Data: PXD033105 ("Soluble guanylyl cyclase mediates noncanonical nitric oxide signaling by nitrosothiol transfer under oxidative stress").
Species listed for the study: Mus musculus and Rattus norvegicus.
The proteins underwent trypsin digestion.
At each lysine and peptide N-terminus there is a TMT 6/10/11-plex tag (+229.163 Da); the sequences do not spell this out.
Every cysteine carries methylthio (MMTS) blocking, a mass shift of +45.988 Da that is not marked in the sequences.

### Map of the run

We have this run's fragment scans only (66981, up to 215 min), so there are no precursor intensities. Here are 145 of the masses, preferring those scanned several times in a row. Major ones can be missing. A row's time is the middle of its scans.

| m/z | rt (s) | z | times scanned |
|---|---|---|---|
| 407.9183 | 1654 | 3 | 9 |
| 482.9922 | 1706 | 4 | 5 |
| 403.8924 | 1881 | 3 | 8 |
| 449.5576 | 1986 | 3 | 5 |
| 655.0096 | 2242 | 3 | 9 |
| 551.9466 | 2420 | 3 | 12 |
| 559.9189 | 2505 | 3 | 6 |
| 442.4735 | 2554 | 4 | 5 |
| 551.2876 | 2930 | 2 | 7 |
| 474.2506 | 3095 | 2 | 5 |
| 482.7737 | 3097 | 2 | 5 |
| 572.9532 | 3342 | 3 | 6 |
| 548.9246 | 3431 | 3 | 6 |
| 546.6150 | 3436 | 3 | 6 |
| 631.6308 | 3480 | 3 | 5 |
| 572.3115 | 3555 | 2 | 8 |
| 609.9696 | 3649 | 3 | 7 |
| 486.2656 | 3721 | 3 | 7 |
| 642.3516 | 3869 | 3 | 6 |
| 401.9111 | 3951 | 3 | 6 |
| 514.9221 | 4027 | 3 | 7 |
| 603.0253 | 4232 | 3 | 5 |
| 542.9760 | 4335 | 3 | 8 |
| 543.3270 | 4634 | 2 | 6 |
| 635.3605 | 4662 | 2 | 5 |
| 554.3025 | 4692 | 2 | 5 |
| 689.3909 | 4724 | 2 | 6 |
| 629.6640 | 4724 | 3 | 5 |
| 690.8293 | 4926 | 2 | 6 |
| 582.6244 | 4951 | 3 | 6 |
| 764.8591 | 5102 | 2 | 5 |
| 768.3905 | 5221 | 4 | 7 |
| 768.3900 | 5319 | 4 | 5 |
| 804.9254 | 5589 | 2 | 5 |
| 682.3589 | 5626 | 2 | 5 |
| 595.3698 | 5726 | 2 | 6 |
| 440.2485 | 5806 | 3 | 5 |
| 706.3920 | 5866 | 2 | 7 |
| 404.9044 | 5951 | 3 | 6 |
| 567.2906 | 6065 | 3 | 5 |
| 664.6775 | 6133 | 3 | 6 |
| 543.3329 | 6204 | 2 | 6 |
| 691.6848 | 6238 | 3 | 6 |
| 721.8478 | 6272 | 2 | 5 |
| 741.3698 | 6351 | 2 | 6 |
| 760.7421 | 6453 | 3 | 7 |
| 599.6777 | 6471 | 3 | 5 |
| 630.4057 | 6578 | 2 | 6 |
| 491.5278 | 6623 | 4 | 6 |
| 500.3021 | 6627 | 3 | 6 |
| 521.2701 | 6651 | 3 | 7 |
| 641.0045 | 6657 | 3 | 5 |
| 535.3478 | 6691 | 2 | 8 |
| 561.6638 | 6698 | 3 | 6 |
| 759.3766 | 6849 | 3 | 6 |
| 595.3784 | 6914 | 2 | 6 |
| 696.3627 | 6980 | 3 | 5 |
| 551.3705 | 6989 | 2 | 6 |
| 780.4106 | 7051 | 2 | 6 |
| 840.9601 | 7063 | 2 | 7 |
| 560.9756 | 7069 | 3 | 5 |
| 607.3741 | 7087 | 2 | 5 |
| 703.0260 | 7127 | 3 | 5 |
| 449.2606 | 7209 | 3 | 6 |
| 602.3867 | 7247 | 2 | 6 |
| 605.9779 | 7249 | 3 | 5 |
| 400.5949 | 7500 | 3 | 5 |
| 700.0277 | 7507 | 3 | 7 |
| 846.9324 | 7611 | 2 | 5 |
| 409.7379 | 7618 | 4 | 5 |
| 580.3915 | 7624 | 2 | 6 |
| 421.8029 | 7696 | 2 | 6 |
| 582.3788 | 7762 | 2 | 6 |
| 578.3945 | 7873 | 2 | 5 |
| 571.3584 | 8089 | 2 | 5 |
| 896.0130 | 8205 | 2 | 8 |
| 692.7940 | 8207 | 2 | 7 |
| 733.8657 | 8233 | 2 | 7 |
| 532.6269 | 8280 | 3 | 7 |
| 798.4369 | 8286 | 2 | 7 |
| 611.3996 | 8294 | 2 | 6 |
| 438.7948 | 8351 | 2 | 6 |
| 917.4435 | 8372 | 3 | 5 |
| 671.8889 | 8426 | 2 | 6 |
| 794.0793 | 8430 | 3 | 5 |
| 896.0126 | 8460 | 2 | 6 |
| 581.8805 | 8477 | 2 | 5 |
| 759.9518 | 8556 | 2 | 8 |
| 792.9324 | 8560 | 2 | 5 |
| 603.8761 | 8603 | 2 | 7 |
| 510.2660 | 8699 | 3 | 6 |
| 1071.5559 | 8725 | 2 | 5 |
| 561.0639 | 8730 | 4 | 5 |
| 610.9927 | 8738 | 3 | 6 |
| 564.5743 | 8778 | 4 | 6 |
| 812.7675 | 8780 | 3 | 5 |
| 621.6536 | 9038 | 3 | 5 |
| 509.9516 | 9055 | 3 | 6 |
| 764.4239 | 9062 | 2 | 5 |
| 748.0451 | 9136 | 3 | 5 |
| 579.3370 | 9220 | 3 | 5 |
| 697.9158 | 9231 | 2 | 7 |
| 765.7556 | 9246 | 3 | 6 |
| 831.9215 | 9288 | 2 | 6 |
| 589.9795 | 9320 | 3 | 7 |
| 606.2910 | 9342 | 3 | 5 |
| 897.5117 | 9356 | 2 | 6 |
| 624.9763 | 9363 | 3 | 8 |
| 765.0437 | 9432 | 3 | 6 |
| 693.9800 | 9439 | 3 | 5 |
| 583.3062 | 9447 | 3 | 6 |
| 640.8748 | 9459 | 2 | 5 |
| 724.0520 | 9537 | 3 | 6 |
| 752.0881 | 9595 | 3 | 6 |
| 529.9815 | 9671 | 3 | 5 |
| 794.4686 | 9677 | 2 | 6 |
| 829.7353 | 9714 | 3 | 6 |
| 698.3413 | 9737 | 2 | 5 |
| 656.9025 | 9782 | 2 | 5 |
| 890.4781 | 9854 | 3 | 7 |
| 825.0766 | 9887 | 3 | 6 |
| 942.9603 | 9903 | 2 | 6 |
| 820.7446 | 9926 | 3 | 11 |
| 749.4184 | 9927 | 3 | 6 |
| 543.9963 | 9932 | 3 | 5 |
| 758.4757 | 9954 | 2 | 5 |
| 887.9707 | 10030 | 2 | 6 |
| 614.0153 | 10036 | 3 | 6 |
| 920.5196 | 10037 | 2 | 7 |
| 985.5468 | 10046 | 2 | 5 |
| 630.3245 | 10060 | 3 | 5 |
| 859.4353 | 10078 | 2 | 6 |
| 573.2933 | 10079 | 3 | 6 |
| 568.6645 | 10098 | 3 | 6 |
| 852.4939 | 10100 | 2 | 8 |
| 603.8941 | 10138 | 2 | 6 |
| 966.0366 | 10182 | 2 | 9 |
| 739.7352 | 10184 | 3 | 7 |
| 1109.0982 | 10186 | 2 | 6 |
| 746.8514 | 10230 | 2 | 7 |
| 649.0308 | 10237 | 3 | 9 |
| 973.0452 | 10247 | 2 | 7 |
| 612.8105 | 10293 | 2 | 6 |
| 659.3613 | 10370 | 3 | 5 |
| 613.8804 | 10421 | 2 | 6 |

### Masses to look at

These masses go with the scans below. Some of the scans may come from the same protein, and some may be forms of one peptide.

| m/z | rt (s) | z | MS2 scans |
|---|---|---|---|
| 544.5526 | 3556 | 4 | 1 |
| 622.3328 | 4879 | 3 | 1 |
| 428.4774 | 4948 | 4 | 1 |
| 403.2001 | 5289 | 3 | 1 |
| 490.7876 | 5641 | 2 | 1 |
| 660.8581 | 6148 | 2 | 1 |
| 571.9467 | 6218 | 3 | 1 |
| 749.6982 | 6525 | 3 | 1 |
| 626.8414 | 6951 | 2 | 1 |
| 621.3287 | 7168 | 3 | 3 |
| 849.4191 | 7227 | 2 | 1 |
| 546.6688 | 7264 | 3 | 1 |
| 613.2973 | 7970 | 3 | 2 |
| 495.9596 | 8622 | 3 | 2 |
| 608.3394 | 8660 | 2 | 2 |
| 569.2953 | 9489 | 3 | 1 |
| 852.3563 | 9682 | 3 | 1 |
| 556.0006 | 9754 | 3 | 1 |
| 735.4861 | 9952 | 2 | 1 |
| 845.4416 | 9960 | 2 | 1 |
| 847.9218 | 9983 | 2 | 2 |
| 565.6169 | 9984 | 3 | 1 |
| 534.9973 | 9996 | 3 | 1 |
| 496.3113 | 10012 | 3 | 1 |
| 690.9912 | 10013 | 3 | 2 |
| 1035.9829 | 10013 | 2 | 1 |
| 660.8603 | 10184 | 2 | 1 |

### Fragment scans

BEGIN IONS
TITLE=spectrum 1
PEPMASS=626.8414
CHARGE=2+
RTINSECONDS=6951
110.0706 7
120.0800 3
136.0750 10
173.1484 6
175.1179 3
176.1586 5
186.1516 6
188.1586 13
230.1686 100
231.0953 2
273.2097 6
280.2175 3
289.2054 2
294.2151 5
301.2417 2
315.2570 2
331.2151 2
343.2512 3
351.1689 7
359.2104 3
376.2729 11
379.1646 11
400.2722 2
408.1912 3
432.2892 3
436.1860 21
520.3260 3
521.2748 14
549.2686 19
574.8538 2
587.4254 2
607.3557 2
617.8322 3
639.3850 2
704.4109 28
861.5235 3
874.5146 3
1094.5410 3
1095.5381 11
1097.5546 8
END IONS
Peak annotations: y1 (376.2729); y3 (520.3260); y4 (607.3557); y5 (704.4109); y7 (874.5146); b1 (379.1646); b2 (436.1860); b3 (549.2686); a1 (351.1689); a2 (408.1912); a3 (521.2748); precursor-H2O++ (617.8322); tag ion (230.1686)
ID: CGLPSSGK (99%)

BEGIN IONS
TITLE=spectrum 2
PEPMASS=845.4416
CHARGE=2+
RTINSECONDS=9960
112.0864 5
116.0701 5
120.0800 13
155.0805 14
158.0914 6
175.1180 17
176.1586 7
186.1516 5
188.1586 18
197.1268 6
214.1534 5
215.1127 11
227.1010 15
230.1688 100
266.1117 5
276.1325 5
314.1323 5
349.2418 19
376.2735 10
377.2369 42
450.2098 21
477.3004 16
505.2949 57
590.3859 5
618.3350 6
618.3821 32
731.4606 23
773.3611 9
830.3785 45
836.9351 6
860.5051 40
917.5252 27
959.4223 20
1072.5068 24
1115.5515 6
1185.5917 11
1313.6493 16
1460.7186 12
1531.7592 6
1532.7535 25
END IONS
Peak annotations: y1 (175.1180); y4 (450.2098); y7 (773.3611); y8 (830.3785); y9 (959.4223); y10 (1072.5068); y11 (1185.5917); y12 (1313.6493); b1 (377.2369); b2 (505.2949); b3 (618.3821); b4 (731.4606); b5 (860.5051); b6 (917.5252); y1-NH3 (158.0914); y2-NH3 (215.1127); a1 (349.2418); a2 (477.3004); a3 (590.3859); precursor-NH3++ (836.9351); int. GP (155.0805); int. PE (227.1010); int. PES (314.1323); imm(R-NH3) (112.0864); imm(F) (120.0800); tag ion (230.1688)
ID: FQILEGPPESMGR (50%); alternatively FQLLEGPPESMGR (50%)

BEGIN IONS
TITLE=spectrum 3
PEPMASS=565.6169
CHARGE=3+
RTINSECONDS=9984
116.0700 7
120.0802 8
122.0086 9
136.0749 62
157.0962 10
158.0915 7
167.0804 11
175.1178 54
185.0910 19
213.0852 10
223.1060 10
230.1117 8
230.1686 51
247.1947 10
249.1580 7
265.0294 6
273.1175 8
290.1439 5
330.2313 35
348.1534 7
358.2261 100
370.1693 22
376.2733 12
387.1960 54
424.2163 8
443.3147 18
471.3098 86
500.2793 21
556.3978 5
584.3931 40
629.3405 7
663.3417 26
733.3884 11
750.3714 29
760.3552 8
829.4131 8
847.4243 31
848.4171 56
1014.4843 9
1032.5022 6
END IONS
Peak annotations: y1 (175.1178); y2 (290.1439); y3 (387.1960); y4 (500.2793); y5 (663.3417); y6 (750.3714); y7 (847.4243); y7++ (424.2163); b1 (358.2261); b2 (471.3098); b3 (584.3931); b4 (733.3884); b5 (848.4171); b7 (1032.5022); y1-NH3 (158.0915); y2-NH3 (273.1175); y3-NH3 (370.1693); y7-H2O (829.4131); b7-H2O (1014.4843); a1 (330.2313); a2 (443.3147); a3 (556.3978); int. PS-CO (157.0962); int. PS-H2O (167.0804); int. PS (185.0910); int. DP (213.0852); int. CD (265.0294); int. PSY (348.1534); imm(Y) (136.0749); tag ion (230.1686)
ID: QLICDPSYIPDR (99%)

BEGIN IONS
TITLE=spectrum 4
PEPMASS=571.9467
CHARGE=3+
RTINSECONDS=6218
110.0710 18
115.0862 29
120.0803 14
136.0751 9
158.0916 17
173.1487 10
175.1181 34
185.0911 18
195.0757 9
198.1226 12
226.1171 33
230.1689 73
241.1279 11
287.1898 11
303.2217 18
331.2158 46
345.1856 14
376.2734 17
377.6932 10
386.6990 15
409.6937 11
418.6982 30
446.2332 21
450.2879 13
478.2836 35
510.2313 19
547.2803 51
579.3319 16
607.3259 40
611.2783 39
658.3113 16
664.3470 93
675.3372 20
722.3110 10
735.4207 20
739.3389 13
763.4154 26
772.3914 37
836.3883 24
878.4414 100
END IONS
Peak annotations: y1 (175.1181); y4 (510.2313); y5 (611.2783); y6 (739.3389); y7 (836.3883); y7++ (418.6982); b1 (331.2158); b2 (478.2836); b3 (607.3259); b4 (664.3470); b5 (763.4154); b6 (878.4414); y1-NH3 (158.0916); y3-CH4SO (345.1856); y4-CH4SO (446.2332); y5-CH4SO (547.2803); y6-CH4SO (675.3372); y6-NH3 (722.3110); y7-CH4SO (772.3914); y7-CH4SO++ (386.6990); y7-H2O++ (409.6937); a1 (303.2217); a2 (450.2879); a3 (579.3319); a5 (735.4207); int. PQ-CO (198.1226); int. PQ (226.1171); imm(F) (120.0803); tag ion (230.1689)
ID: TFEGVDPQTTSM(ox)R (99%)

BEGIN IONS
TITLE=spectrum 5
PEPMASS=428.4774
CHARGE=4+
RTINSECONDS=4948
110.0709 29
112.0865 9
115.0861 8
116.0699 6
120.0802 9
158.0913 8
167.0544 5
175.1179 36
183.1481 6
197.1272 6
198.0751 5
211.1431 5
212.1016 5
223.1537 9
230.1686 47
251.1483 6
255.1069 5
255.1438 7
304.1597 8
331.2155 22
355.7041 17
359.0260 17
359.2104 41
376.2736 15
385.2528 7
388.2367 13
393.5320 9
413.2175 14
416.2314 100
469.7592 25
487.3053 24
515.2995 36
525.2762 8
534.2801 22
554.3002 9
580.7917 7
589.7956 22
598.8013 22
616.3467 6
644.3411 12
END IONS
Peak annotations: y1 (175.1179); y2 (304.1597); y4 (554.3002); y5++ (355.7041); y6++ (413.2175); y7++ (469.7592); y8++ (534.2801); y9++ (598.8013); b1 (359.2104); b2 (416.2314); b3 (515.2995); b4 (644.3411); y1-NH3 (158.0913); y8-H2O++ (525.2762); y9-H2O++ (589.7956); a1 (331.2155); a2 (388.2367); a3 (487.3053); a4 (616.3467); int. HI-CO (223.1537); int. HI (251.1483); imm(H) (110.0709); imm(R-NH3) (112.0865); tag ion (230.1686)
ID: EGVEEIDRHIER (99%)

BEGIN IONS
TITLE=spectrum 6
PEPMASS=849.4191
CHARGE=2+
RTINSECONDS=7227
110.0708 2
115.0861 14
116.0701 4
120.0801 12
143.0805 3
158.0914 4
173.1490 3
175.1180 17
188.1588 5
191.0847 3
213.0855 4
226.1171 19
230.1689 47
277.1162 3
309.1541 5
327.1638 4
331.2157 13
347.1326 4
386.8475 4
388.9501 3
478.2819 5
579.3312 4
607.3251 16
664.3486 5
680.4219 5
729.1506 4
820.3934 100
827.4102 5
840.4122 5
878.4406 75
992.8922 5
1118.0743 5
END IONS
Compared with scan 4, the neutral mass is about 15.99 Da lighter. Recurring here: that scan's b1, b2, b3, b4, b6 and y1. Shifted by that mass: scan 4's y7 to 820.3934.
Peak annotations: y1 (175.1180); y7 (820.3934); b1 (331.2157); b2 (478.2819); b3 (607.3251); b4 (664.3486); b6 (878.4406); y1-NH3 (158.0914); a3 (579.3312); precursor-H2O++ (840.4122); int. DP (213.0855); int. PQ (226.1171); int. FE (277.1162); int. PQT-H2O (309.1541); int. PQT (327.1638); imm(F) (120.0801); tag ion (230.1689)
ID: TFEGVDPQTTSMR (99%)

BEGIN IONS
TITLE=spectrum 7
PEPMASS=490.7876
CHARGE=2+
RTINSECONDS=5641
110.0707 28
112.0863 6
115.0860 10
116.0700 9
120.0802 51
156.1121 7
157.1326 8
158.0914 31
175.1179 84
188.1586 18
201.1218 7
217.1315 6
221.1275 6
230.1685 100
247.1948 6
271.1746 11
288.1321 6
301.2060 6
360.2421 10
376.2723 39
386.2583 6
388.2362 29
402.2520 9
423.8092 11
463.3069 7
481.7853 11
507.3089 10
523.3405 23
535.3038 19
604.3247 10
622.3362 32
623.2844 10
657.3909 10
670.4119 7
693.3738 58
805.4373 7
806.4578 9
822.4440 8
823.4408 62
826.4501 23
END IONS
Peak annotations: y1 (175.1179); b2 (388.2362); b3 (535.3038); b4 (622.3362); b5 (693.3738); b6 (806.4578); y1-NH3 (158.0914); y2-NH3 (271.1746); b4-H2O (604.3247); a2 (360.2421); a3 (507.3089); precursor-H2O++ (481.7853); imm(R-NH3) (112.0863); imm(F) (120.0802); tag ion (230.1685)
ID: GTFSALR (95%)

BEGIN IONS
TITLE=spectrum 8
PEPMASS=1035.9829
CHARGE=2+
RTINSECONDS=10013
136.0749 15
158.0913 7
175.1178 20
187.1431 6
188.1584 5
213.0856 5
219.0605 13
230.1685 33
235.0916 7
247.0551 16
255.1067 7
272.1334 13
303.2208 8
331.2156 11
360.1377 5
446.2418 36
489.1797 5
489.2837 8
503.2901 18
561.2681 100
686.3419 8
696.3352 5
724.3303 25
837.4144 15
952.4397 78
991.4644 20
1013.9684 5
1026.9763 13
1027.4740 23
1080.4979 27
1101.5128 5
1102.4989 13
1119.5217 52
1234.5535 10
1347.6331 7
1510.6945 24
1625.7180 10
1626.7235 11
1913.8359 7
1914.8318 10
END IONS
Peak annotations: y1 (175.1178); y4 (503.2901); y8 (991.4644); y9 (1119.5217); y10 (1234.5535); y11 (1347.6331); y12 (1510.6945); y13 (1625.7180); b1 (331.2156); b2 (446.2418); b3 (561.2681); b4 (724.3303); b5 (837.4144); b6 (952.4397); b7 (1080.4979); y1-NH3 (158.0913); y2-NH3 (272.1334); y9-H2O (1101.5128); y9-NH3 (1102.4989); a1 (303.2208); a4 (696.3352); precursor-H2O++ (1026.9763); precursor-NH3++ (1027.4740); int. PC-CO (219.0605); int. PC (247.0551); int. PCL (360.1377); int. PCLE (489.1797); imm(Y) (136.0749); tag ion (230.1685); y13 isotope (1626.7235)
ID: TDDYLDQPCLETINR (99%)

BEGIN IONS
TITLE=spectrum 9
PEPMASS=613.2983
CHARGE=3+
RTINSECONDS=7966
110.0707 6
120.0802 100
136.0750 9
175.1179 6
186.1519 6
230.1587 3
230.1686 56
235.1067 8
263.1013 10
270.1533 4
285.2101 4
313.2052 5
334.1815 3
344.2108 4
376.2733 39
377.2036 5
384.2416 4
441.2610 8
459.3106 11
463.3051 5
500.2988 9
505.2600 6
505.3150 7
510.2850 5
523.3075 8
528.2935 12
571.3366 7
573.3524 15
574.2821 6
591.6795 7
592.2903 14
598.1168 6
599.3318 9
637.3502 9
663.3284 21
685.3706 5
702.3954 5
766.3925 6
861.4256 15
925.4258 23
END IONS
Peak annotations: y1 (376.2733); y2 (523.3075); y3 (637.3502); y4 (766.3925); b1 (377.2036); b3 (505.2600); b4 (592.2903); b5 (663.3284); b7 (925.4258); y2-CH4SO (459.3106); y3-CH4SO (573.3524); y4-CH4SO (702.3954); b2-CH4SO (384.2416); b3-CH4SO (441.2610); b4-CH4SO (528.2935); b4-H2O (574.2821); b5-CH4SO (599.3318); b7-CH4SO (861.4256); int. FD-CO (235.1067); int. FD (263.1013); imm(F) (120.0802); tag ion (230.1686)
ID: M(ox)AGSAFDFENM(ox)K (99%)

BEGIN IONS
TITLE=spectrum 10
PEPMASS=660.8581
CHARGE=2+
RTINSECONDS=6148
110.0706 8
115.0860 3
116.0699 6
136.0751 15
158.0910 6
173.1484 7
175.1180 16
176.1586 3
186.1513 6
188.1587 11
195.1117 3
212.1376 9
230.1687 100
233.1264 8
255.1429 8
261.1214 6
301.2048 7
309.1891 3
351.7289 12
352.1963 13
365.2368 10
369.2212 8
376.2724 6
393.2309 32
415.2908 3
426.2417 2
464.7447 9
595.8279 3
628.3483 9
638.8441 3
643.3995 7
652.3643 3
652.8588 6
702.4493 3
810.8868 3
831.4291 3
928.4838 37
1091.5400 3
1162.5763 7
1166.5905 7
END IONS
Peak annotations: y1 (175.1180); y3 (369.2212); y7 (831.4291); y8 (928.4838); y8++ (464.7447); b1 (393.2309); y1-NH3 (158.0910); y2-NH3 (255.1429); y3-NH3 (352.1963); a1 (365.2368); imm(Y) (136.0751); tag ion (230.1687)
ID: YPPYTTPPR (99%)

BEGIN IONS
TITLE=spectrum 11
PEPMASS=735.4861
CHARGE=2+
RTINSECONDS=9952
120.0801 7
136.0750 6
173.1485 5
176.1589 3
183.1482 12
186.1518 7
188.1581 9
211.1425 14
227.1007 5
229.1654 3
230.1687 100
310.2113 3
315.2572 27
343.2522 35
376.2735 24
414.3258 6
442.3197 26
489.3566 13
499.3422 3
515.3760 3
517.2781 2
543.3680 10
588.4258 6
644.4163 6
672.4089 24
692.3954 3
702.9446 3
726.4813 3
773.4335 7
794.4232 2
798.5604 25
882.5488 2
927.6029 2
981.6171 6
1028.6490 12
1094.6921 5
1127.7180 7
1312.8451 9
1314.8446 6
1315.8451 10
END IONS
Peak annotations: y1 (376.2735); y2 (489.3566); y3 (588.4258); y5 (798.5604); y6 (927.6029); y7 (1028.6490); y8 (1127.7180); b1 (343.2522); b2 (442.3197); b3 (543.3680); b4 (672.4089); b6 (882.5488); b7 (981.6171); b8 (1094.6921); a1 (315.2572); a2 (414.3258); a3 (515.3760); a4 (644.4163); precursor-H2O++ (726.4813); int. PL-CO (183.1482); int. PL (211.1425); int. EP (227.1007); int. PLV (310.2113); tag ion (230.1687)
ID: LVTEPLVLK (99%)

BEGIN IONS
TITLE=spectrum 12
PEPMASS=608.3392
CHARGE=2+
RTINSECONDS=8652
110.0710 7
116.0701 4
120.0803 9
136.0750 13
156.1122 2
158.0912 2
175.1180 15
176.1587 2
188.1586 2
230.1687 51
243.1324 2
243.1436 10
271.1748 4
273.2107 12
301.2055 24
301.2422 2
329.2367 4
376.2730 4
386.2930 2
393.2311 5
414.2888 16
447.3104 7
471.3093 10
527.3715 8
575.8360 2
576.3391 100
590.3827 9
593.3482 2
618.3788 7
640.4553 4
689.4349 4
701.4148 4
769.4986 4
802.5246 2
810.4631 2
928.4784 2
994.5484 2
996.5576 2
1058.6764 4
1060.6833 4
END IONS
Peak annotations: y1 (175.1180); b1 (301.2055); b2 (414.2888); b3 (471.3093); b4 (618.3788); b6 (928.4784); y1-NH3 (158.0912); y2-NH3 (271.1748); b5-CH4SO (701.4148); a1 (273.2107); a2 (386.2930); a4 (590.3827); precursor-CH4SO++ (576.3391); imm(F) (120.0803); imm(Y) (136.0750); tag ion (230.1687)
ID: ALGFM(ox)YIR (99%)
Probably mixed in: ALLLEAK, 2+, precursor 608.40. Ions: y1 (376.2730); y2 (447.3104); b3 (527.3715); b4 (640.4553); y4 (689.4349); b5 (769.4986); y5 (802.5246)

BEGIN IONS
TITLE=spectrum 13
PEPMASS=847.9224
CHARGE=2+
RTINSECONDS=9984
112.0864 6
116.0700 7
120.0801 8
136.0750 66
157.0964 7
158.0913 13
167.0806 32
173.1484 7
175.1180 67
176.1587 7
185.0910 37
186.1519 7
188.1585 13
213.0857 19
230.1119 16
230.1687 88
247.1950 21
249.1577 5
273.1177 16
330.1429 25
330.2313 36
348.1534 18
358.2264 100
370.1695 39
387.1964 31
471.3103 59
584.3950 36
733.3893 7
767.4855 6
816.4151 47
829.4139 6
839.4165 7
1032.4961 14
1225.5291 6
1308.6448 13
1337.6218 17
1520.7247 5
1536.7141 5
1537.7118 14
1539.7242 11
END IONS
The same neutral mass as scan 3, at another charge and at about the same time. The peaks in common include that scan's b1, b2, b3, b4, b7, y1 and y3.
Peak annotations: y1 (175.1180); y3 (387.1964); y11 (1337.6218); b1 (358.2264); b2 (471.3103); b3 (584.3950); b4 (733.3893); b7 (1032.4961); b9 (1308.6448); b11 (1520.7247); y1-NH3 (158.0913); y2-NH3 (273.1177); y3-NH3 (370.1695); y7-H2O (829.4139); a1 (330.2313); int. PS-CO (157.0964); int. PS-H2O (167.0806); int. PS (185.0910); int. DP (213.0857); int. PSY-H2O (330.1429); int. PSY (348.1534); imm(R-NH3) (112.0864); imm(Y) (136.0750); tag ion (230.1687)
ID: QLICDPSYIPDR (99%)

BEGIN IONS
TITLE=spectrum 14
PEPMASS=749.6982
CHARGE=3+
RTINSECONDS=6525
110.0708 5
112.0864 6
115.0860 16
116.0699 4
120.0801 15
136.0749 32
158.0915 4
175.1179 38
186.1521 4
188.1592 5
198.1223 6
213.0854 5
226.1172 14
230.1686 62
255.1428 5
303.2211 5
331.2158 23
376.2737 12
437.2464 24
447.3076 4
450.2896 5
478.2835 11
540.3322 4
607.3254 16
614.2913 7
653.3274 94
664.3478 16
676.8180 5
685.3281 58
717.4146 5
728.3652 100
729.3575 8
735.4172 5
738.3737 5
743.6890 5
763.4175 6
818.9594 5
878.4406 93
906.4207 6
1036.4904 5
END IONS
Relative to scan 4, the neutral mass is about 533.25 Da heavier. Recurring here: scan 4's b1, b2, b3, b4, b5, b6 and y1. Moved by the same mass, divided by the ion's charge: scan 4's y7++ to 685.3281 (y11++ here).
Peak annotations: y1 (175.1179); y3 (437.2464); y11++ (685.3281); b1 (331.2158); b2 (478.2835); b3 (607.3254); b4 (664.3478); b5 (763.4175); b6 (878.4406); y1-NH3 (158.0915); y11-CH4SO++ (653.3274); y11-NH3++ (676.8180); a1 (303.2211); a2 (450.2896); a5 (735.4172); precursor-CH4SO+++ (728.3652); precursor-H2O+++ (743.6890); int. PQ-CO (198.1223); int. DP (213.0854); int. PQ (226.1172); imm(R-NH3) (112.0864); imm(F) (120.0801); imm(Y) (136.0749); tag ion (230.1686)
ID: TFEGVDPQTTSM(ox)RDVYR (99%)

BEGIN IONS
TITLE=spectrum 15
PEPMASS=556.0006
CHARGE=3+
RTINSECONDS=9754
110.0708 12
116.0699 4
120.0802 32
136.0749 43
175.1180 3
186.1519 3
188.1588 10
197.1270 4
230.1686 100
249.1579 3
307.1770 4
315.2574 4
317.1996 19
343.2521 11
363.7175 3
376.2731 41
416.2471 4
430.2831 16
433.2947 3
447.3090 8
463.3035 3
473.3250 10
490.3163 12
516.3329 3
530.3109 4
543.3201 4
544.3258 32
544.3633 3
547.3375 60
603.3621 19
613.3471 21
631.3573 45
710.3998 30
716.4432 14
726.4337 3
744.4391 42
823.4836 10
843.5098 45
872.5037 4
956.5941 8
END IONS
Peak annotations: y1 (376.2731); y2 (490.3163); y3 (547.3375); y4 (710.3998); y5 (823.4836); b1 (317.1996); b2 (430.2831); b3 (544.3258); b4 (631.3573); b5 (744.4391); b6 (843.5098); b7 (956.5941); y3-NH3 (530.3109); b4-H2O (613.3471); b5-H2O (726.4337); a3 (516.3329); a4 (603.3621); a5 (716.4432); imm(Y) (136.0749); tag ion (230.1686)
ID: SLNSLVLYGNK (99%)

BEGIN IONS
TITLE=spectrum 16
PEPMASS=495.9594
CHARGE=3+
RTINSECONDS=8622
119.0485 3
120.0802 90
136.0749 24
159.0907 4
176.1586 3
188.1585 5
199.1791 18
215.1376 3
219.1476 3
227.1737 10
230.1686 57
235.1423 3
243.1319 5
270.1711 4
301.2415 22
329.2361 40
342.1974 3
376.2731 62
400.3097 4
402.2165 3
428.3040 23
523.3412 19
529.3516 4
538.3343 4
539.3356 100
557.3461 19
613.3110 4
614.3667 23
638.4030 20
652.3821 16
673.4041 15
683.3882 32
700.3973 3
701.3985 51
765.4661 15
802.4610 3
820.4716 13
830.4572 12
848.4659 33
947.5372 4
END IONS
Peak annotations: y1 (376.2731); y2 (539.3356); y2++ (270.1711); y3 (638.4030); b1 (329.2361); b2 (428.3040); b3 (557.3461); b4 (614.3667); b5 (701.3985); b6 (848.4659); b7 (947.5372); b5-H2O (683.3882); b6-H2O (830.4572); a1 (301.2415); a2 (400.3097); a3 (529.3516); a5 (673.4041); a6 (820.4716); imm(F) (120.0802); imm(Y) (136.0749); tag ion (230.1686)
ID: VVEGSFVYK (99%)

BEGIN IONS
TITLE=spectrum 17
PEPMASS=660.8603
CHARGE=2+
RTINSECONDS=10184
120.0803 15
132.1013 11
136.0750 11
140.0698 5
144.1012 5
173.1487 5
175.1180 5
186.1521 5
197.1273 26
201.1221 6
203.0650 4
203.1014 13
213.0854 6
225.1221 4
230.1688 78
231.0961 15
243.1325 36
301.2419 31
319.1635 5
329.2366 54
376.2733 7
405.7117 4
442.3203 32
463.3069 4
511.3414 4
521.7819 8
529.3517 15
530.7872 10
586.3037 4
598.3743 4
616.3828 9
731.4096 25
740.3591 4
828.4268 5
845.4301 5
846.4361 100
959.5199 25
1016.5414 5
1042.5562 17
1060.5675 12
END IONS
Peak annotations: y1 (132.1013); b1 (329.2366); b2 (442.3203); b3 (529.3517); b4 (616.3828); b5 (731.4096); b6 (846.4361); b7 (959.5199); b8 (1060.5675); y2-H2O (243.1325); b3-H2O (511.3414); b4-H2O (598.3743); b6-H2O (828.4268); b8-H2O (1042.5562); a1 (301.2419); int. IS (201.1221); int. SD (203.0650); int. TE-CO (203.1014); int. TE-H2O (213.0854); int. TE (231.0961); tag ion (230.1688)
ID: VISSDDLTEL (90%)

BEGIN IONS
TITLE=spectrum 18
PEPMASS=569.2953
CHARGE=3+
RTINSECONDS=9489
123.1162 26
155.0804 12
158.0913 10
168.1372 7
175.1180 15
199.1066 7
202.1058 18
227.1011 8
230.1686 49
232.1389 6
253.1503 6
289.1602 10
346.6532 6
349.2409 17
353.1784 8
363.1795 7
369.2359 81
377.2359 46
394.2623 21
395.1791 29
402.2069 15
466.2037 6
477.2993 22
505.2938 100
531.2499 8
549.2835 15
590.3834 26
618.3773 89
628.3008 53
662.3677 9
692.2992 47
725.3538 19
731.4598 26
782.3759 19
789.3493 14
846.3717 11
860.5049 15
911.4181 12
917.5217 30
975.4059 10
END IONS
Peak annotations: y1 (175.1180); y2 (232.1389); y4 (466.2037); y6 (692.2992); y6++ (346.6532); y7 (789.3493); y7++ (395.1791); y8 (846.3717); y9 (975.4059); b1 (377.2359); b2 (505.2938); b3 (618.3773); b4 (731.4598); b5 (860.5049); b6 (917.5217); y1-NH3 (158.0913); y4-CH4SO (402.2069); y5-CH4SO (531.2499); y6-CH4SO (628.3008); y7-CH4SO (725.3538); y7-CH4SO++ (363.1795); y8-CH4SO (782.3759); y9-CH4SO (911.4181); a1 (349.2409); a2 (477.2993); a3 (590.3834); int. GP (155.0804); int. PE-CO (199.1066); int. PE (227.1011); tag ion (230.1686)
ID: FQILEGPPESM(ox)GR (50%); alternatively FQLLEGPPESM(ox)GR (50%)

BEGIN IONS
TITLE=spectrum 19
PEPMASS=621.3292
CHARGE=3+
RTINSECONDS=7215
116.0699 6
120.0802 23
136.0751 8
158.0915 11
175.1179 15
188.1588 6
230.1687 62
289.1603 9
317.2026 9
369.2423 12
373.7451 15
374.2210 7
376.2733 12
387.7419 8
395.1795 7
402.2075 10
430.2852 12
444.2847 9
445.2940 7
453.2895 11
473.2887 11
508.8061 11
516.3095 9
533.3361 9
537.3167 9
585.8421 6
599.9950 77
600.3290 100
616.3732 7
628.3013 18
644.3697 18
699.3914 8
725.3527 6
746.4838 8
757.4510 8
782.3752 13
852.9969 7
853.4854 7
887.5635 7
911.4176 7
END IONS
Peak annotations: y1 (175.1179); y7++ (395.1795); b2 (533.3361); b4++ (387.7419); b5 (887.5635); b5++ (444.2847); b6++ (508.8061); b7++ (537.3167); b8++ (585.8421); y1-NH3 (158.0915); y4-CH4SO (402.2075); y6-CH4SO (628.3013); y7-CH4SO (725.3527); y8-CH4SO (782.3752); y9-CH4SO (911.4176); b2-NH3 (516.3095); b3-NH3 (644.3697); b4-NH3 (757.4510); precursor-CH4SO+++ (599.9950); imm(F) (120.0802); tag ion (230.1687); precursor-CH4SO+++ isotope (600.3290)
ID: RFQILEGPPESM(ox)GR (50%); alternatively RFQLLEGPPESM(ox)GR (50%)

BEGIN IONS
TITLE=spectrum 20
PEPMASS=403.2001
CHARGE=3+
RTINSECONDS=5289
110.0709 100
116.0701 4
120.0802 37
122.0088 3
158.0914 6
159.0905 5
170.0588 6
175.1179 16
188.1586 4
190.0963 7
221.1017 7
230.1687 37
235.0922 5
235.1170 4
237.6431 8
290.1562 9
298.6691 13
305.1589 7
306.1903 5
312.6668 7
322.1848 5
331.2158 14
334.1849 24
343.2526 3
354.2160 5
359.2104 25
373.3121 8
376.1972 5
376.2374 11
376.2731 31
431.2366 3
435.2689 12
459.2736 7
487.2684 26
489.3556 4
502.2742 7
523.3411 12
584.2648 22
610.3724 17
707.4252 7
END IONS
Peak annotations: y1 (175.1179); y2 (322.1848); y3 (435.2689); y4 (584.2648); b1 (359.2104); b2 (487.2684); b3++ (312.6668); y1-NH3 (158.0914); y2-NH3 (305.1589); a1 (331.2158); a2 (459.2736); imm(H) (110.0709); imm(F) (120.0802); tag ion (230.1687)
ID: EQHCLFR (99%)

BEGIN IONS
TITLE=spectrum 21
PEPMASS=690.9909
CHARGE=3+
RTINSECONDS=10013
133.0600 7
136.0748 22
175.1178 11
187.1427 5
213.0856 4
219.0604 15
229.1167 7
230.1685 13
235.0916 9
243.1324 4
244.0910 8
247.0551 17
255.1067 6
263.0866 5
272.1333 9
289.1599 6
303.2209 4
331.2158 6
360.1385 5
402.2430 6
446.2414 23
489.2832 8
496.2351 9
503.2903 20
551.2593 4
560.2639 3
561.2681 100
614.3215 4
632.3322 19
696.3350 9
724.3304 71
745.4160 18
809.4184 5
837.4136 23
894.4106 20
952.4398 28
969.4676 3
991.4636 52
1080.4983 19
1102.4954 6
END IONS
Same neutral mass as scan 8, in a different charge state and at about the same time. The peaks in common include that scan's b3, b4, b5, b6, b7, y1, y4 and y8.
Peak annotations: y1 (175.1178); y2 (289.1599); y3 (402.2430); y4 (503.2903); y5 (632.3322); y6 (745.4160); y7 (894.4106); y8 (991.4636); y8++ (496.2351); y9++ (560.2639); b1 (331.2158); b2 (446.2414); b3 (561.2681); b4 (724.3304); b5 (837.4136); b6 (952.4398); b7 (1080.4983); y2-NH3 (272.1333); y5-H2O (614.3215); y9-NH3 (1102.4954); y9-H2O++ (551.2593); a1 (303.2209); a4 (696.3350); a5 (809.4184); int. PC-CO (219.0604); int. LD (229.1167); int. CL-CO (235.0916); int. LE (243.1324); int. DQ (244.0910); int. PC (247.0551); int. CL (263.0866); int. PCL (360.1385); imm(Y) (136.0748); tag ion (230.1685)
ID: TDDYLDQPCLETINR (99%)

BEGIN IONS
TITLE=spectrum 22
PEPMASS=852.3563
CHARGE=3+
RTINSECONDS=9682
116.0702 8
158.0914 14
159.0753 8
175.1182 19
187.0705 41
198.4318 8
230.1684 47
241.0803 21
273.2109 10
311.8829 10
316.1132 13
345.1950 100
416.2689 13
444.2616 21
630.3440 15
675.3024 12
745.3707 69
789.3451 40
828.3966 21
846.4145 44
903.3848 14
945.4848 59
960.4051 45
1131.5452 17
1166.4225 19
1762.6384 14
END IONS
Peak annotations: y1 (175.1182); y7 (675.3024); y9 (789.3451); y11 (903.3848); y12 (960.4051); y14 (1166.4225); b1 (345.1950); b2 (444.2616); b3 (630.3440); b4 (745.3707); b5 (846.4145); b6 (945.4848); b8 (1131.5452); y1-NH3 (158.0914); b5-H2O (828.3966); a2 (416.2689); int. GE-CO (159.0753); int. GE (187.0705); int. GEE (316.1132); tag ion (230.1684)
ID: DVWDTVGEEEGCGGGGGGGEEGAR (99%)

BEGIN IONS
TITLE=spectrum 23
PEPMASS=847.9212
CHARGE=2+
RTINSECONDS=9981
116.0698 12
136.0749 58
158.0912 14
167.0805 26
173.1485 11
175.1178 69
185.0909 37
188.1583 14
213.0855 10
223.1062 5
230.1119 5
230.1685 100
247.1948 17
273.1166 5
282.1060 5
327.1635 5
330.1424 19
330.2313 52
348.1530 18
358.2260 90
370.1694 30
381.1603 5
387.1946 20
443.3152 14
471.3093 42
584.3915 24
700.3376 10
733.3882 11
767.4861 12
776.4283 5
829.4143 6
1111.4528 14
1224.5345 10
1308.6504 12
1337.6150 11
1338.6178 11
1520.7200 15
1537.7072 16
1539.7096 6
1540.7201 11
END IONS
Same neutral mass as scan 3, at another charge and at about the same time. Recurring here: scan 3's b1, b2, b3, b4, y1 and y3.
Peak annotations: y1 (175.1178); y3 (387.1946); y9 (1111.4528); y10 (1224.5345); y11 (1337.6150); b1 (358.2260); b2 (471.3093); b3 (584.3915); b4 (733.3882); b9 (1308.6504); b11 (1520.7200); y1-NH3 (158.0912); y2-NH3 (273.1166); y3-NH3 (370.1694); y7-H2O (829.4143); a1 (330.2313); a2 (443.3152); int. PS-H2O (167.0805); int. PS (185.0909); int. DP (213.0855); int. PSY-H2O (330.1424); int. PSY (348.1530); imm(Y) (136.0749); tag ion (230.1685); y11 isotope (1338.6178)
ID: QLICDPSYIPDR (99%)

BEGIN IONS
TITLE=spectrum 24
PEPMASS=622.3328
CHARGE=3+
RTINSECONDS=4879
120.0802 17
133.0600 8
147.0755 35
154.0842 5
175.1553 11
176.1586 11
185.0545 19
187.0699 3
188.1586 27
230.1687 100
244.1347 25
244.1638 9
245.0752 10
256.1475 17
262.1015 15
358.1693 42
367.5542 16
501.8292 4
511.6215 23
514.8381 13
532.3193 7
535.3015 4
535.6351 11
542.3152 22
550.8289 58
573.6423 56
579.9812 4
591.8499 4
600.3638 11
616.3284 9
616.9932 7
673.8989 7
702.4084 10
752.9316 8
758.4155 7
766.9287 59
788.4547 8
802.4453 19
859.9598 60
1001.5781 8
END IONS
Peak annotations: y1 (147.0755); y2 (262.1015); b5++ (550.8289); b6++ (600.3638); b7++ (673.8989); b8++ (702.4084); b9++ (766.9287); b10++ (802.4453); b11++ (859.9598); y2-NH3 (245.0752); b5-NH3++ (542.3152); b6-NH3++ (591.8499); b9-NH3++ (758.4155); precursor-H2O+++ (616.3284); int. GE (187.0699); imm(F) (120.0802); tag ion (230.1687)
ID: RKQNDVFGEADQ (99%)

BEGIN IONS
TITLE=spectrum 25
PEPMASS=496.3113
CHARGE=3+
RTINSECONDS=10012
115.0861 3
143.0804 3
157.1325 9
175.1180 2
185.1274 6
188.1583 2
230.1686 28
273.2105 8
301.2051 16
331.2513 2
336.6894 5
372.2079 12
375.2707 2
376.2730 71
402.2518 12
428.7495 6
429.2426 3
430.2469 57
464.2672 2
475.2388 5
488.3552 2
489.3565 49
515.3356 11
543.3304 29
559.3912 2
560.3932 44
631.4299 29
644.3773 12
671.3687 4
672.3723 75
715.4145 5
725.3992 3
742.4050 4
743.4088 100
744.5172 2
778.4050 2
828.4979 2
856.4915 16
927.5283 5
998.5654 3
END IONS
Peak annotations: y1 (376.2730); y2 (489.3565); y3 (560.3932); y4 (631.4299); y5 (744.5172); b1 (301.2051); b2 (430.2469); b3 (543.3304); b4 (672.3723); b5 (743.4088); b6 (856.4915); b7 (927.5283); b8 (998.5654); b5-H2O (725.3992); a1 (273.2105); a2 (402.2518); a3 (515.3356); a4 (644.3773); a5 (715.4145); a6 (828.4979); int. AA-CO (115.0861); int. AA (143.0804); int. AL-CO (157.1325); int. AL (185.1274); tag ion (230.1686)
ID: AEIEALAALK (99%)

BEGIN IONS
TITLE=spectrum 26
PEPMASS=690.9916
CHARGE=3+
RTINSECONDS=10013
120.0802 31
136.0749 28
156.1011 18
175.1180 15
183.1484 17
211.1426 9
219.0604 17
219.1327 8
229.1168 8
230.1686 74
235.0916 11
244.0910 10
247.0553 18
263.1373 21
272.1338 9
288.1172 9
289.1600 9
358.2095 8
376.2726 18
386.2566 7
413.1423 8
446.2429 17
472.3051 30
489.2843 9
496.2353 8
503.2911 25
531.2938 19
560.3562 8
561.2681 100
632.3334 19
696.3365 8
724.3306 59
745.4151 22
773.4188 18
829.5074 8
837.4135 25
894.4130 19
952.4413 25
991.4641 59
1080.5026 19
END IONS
The same neutral mass as scan 8, at another charge and at about the same time. The peaks in common include that scan's b3, b4, b5, b6, b7, y1, y4 and y8.
Peak annotations: y1 (175.1180); y2 (289.1600); y4 (503.2911); y5 (632.3334); y6 (745.4151); y7 (894.4130); y8 (991.4641); y8++ (496.2353); b2 (446.2429); b3 (561.2681); b4 (724.3306); b5 (837.4135); b6 (952.4413); b7 (1080.5026); y2-NH3 (272.1338); a4 (696.3365); int. PC-CO (219.0604); int. LD (229.1168); int. DQ (244.0910); int. PC (247.0553); imm(Y) (136.0749); tag ion (230.1686)
ID: TDDYLDQPCLETINR (99%)

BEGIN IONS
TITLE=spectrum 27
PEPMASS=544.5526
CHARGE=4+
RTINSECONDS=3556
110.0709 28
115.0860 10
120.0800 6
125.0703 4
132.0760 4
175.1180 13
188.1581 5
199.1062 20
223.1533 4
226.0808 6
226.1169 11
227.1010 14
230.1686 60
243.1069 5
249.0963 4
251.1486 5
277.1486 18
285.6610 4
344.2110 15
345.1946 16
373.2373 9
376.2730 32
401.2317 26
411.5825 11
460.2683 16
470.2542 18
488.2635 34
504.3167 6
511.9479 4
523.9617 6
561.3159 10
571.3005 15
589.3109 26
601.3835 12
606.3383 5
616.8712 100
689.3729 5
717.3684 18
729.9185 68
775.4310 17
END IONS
Peak annotations: y1 (376.2730); y3 (601.3835); y6++ (504.3167); y8++ (616.8712); y8+++ (411.5825); y10++ (729.9185); b2 (344.2110); b3 (401.2317); b4 (488.2635); b5 (589.3109); b6 (717.3684); b4-H2O (470.2542); b5-H2O (571.3005); a3 (373.2373); a4 (460.2683); a5 (561.3159); a6 (689.3729); int. PE-CO (199.1062); int. HL-CO (223.1533); int. QP (226.1169); int. PE (227.1010); int. HL (251.1486); imm(H) (110.0709); tag ion (230.1686)
ID: GGGSTQPEPQHLRPQK (99%)

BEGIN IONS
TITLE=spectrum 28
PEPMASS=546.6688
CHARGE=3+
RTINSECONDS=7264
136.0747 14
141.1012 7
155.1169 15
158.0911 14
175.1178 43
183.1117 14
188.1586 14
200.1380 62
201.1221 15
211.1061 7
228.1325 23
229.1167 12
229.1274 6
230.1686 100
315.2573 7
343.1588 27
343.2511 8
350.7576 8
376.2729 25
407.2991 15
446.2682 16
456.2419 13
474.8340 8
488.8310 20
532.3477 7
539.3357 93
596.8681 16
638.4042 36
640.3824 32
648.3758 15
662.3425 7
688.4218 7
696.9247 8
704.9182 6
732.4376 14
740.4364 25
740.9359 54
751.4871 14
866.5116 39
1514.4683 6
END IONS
Peak annotations: y1 (175.1178); y4 (446.2682); y6 (662.3425); y9++ (648.3758); b1 (343.2511); b2++ (350.7576); b3++ (407.2991); b4++ (488.8310); b5++ (532.3477); b6++ (596.8681); b7++ (640.3824); b8++ (696.9247); b9++ (732.4376); y1-NH3 (158.0911); y2-NH3 (229.1274); a1 (315.2573); imm(Y) (136.0747); tag ion (230.1686)
ID: IKLYSESLAR (99%)

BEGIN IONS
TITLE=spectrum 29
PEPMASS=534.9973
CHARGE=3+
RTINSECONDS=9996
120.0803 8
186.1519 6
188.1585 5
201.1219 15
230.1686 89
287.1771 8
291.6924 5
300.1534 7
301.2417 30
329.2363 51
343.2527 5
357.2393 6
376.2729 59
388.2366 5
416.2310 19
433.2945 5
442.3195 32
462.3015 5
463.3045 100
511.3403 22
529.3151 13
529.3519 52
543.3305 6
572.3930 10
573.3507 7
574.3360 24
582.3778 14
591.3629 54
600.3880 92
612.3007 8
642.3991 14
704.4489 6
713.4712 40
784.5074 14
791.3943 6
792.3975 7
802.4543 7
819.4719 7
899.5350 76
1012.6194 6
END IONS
Peak annotations: y1 (376.2729); y2 (463.3045); y3 (591.3629); y4 (704.4489); y5 (819.4719); b1 (329.2363); b2 (442.3195); b3 (529.3519); b4 (600.3880); b5 (713.4712); b6 (784.5074); b7 (899.5350); b8 (1012.6194); y3-H2O (573.3507); y3-NH3 (574.3360); y3-H2O++ (287.1771); b3-H2O (511.3403); b4-H2O (582.3778); a1 (301.2417); a4 (572.3930); precursor-NH3+++ (529.3151); int. IS (201.1219); int. LAD (300.1534); tag ion (230.1686)
ID: VISALADLQSK (99%)

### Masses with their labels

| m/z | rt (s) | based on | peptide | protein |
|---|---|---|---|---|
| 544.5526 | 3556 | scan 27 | GGGSTQPEPQHLRPQK | Kif1c |
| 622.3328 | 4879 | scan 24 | RKQNDVFGEADQ | Gdi1 |
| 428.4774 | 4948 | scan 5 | EGVEEIDRHIER | Prpf38b |
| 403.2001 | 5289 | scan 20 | EQHCLFR | Kif1c |
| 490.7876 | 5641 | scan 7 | GTFSALR | Slit2 |
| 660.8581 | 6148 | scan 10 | YPPYTTPPR | Kif1c |
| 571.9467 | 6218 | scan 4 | TFEGVDPQTTSM(ox)R | Gdi1 |
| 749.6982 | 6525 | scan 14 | TFEGVDPQTTSM(ox)RDVYR | Gdi1 |
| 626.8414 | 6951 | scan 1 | CGLPSSGK | Kif1c (or a close relative) |
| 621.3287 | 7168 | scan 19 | RFQILEGPPESM(ox)GR (I or L uncertain) | Gdi1 |
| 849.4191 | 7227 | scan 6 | TFEGVDPQTTSMR | Gdi1 |
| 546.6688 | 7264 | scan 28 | IKLYSESLAR | Gdi1 (or a close relative) |
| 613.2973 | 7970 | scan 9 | M(ox)AGSAFDFENM(ox)K | Gdi1 |
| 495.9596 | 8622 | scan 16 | VVEGSFVYK | Gdi1 |
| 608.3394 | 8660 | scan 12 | ALGFM(ox)YIR | Prpf38b |
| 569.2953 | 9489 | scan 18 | FQILEGPPESM(ox)GR (I or L uncertain) | Gdi1 |
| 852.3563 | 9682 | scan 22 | DVWDTVGEEEGCGGGGGGGEEGAR | Kif1c |
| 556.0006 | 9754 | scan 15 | SLNSLVLYGNK | Slit2 (or a close relative) |
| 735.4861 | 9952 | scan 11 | LVTEPLVLK | Kif1c |
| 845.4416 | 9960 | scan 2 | FQILEGPPESMGR (I or L uncertain) | Gdi1 |
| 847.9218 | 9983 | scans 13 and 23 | QLICDPSYIPDR | Gdi1 |
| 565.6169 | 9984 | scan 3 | QLICDPSYIPDR | Gdi1 |
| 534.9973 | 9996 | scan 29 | VISALADLQSK | Kif1c |
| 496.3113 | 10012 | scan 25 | AEIEALAALK | Kif1c |
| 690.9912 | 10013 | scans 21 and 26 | TDDYLDQPCLETINR | Gdi1 |
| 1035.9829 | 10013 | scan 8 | TDDYLDQPCLETINR | Gdi1 |
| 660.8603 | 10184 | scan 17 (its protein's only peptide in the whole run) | VISSDDLTEL | Capn6 (rests on one peptide) |

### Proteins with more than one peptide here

- Scans 1, 10, 11, 20, 22, 25, 27 and 29: 8 peptides of Kinesin-like protein KIF1C (Kif1c, O35787, Rattus norvegicus). These scans cover residues 280-290, 538-544, 571-579, 708-715, 766-775, 799-822, 1037-1052 and 1072-1080 of its 1097 residues. 1 of the peptides could also come from a close relative.
- Scans 2, 3, 4, 6, 8, 9, 13, 14, 16, 18, 19, 21, 23, 24, 26 and 28: 10 peptides of Rab GDP dissociation inhibitor alpha (Gdi1, P50398, Rattus norvegicus). These scans cover residues 55-68, 104-112, 157-173, 194-218, 279-290 and 424-447 of its 447 residues. 1 of the peptides could also come from a close relative.
- Scans 5 and 12: 2 peptides of Pre-mRNA-splicing factor 38B (Prpf38b, Q6AXY7, Rattus norvegicus). These scans cover residues 159-166 and 246-257 of its 542 residues.
- Scans 7 and 15: 2 peptides of Slit homolog 2 protein (Slit2, Q9WVC1, Rattus norvegicus). These scans cover residues 353-363 and 418-424 of its 766 residues. 1 of the peptides could also come from a close relative.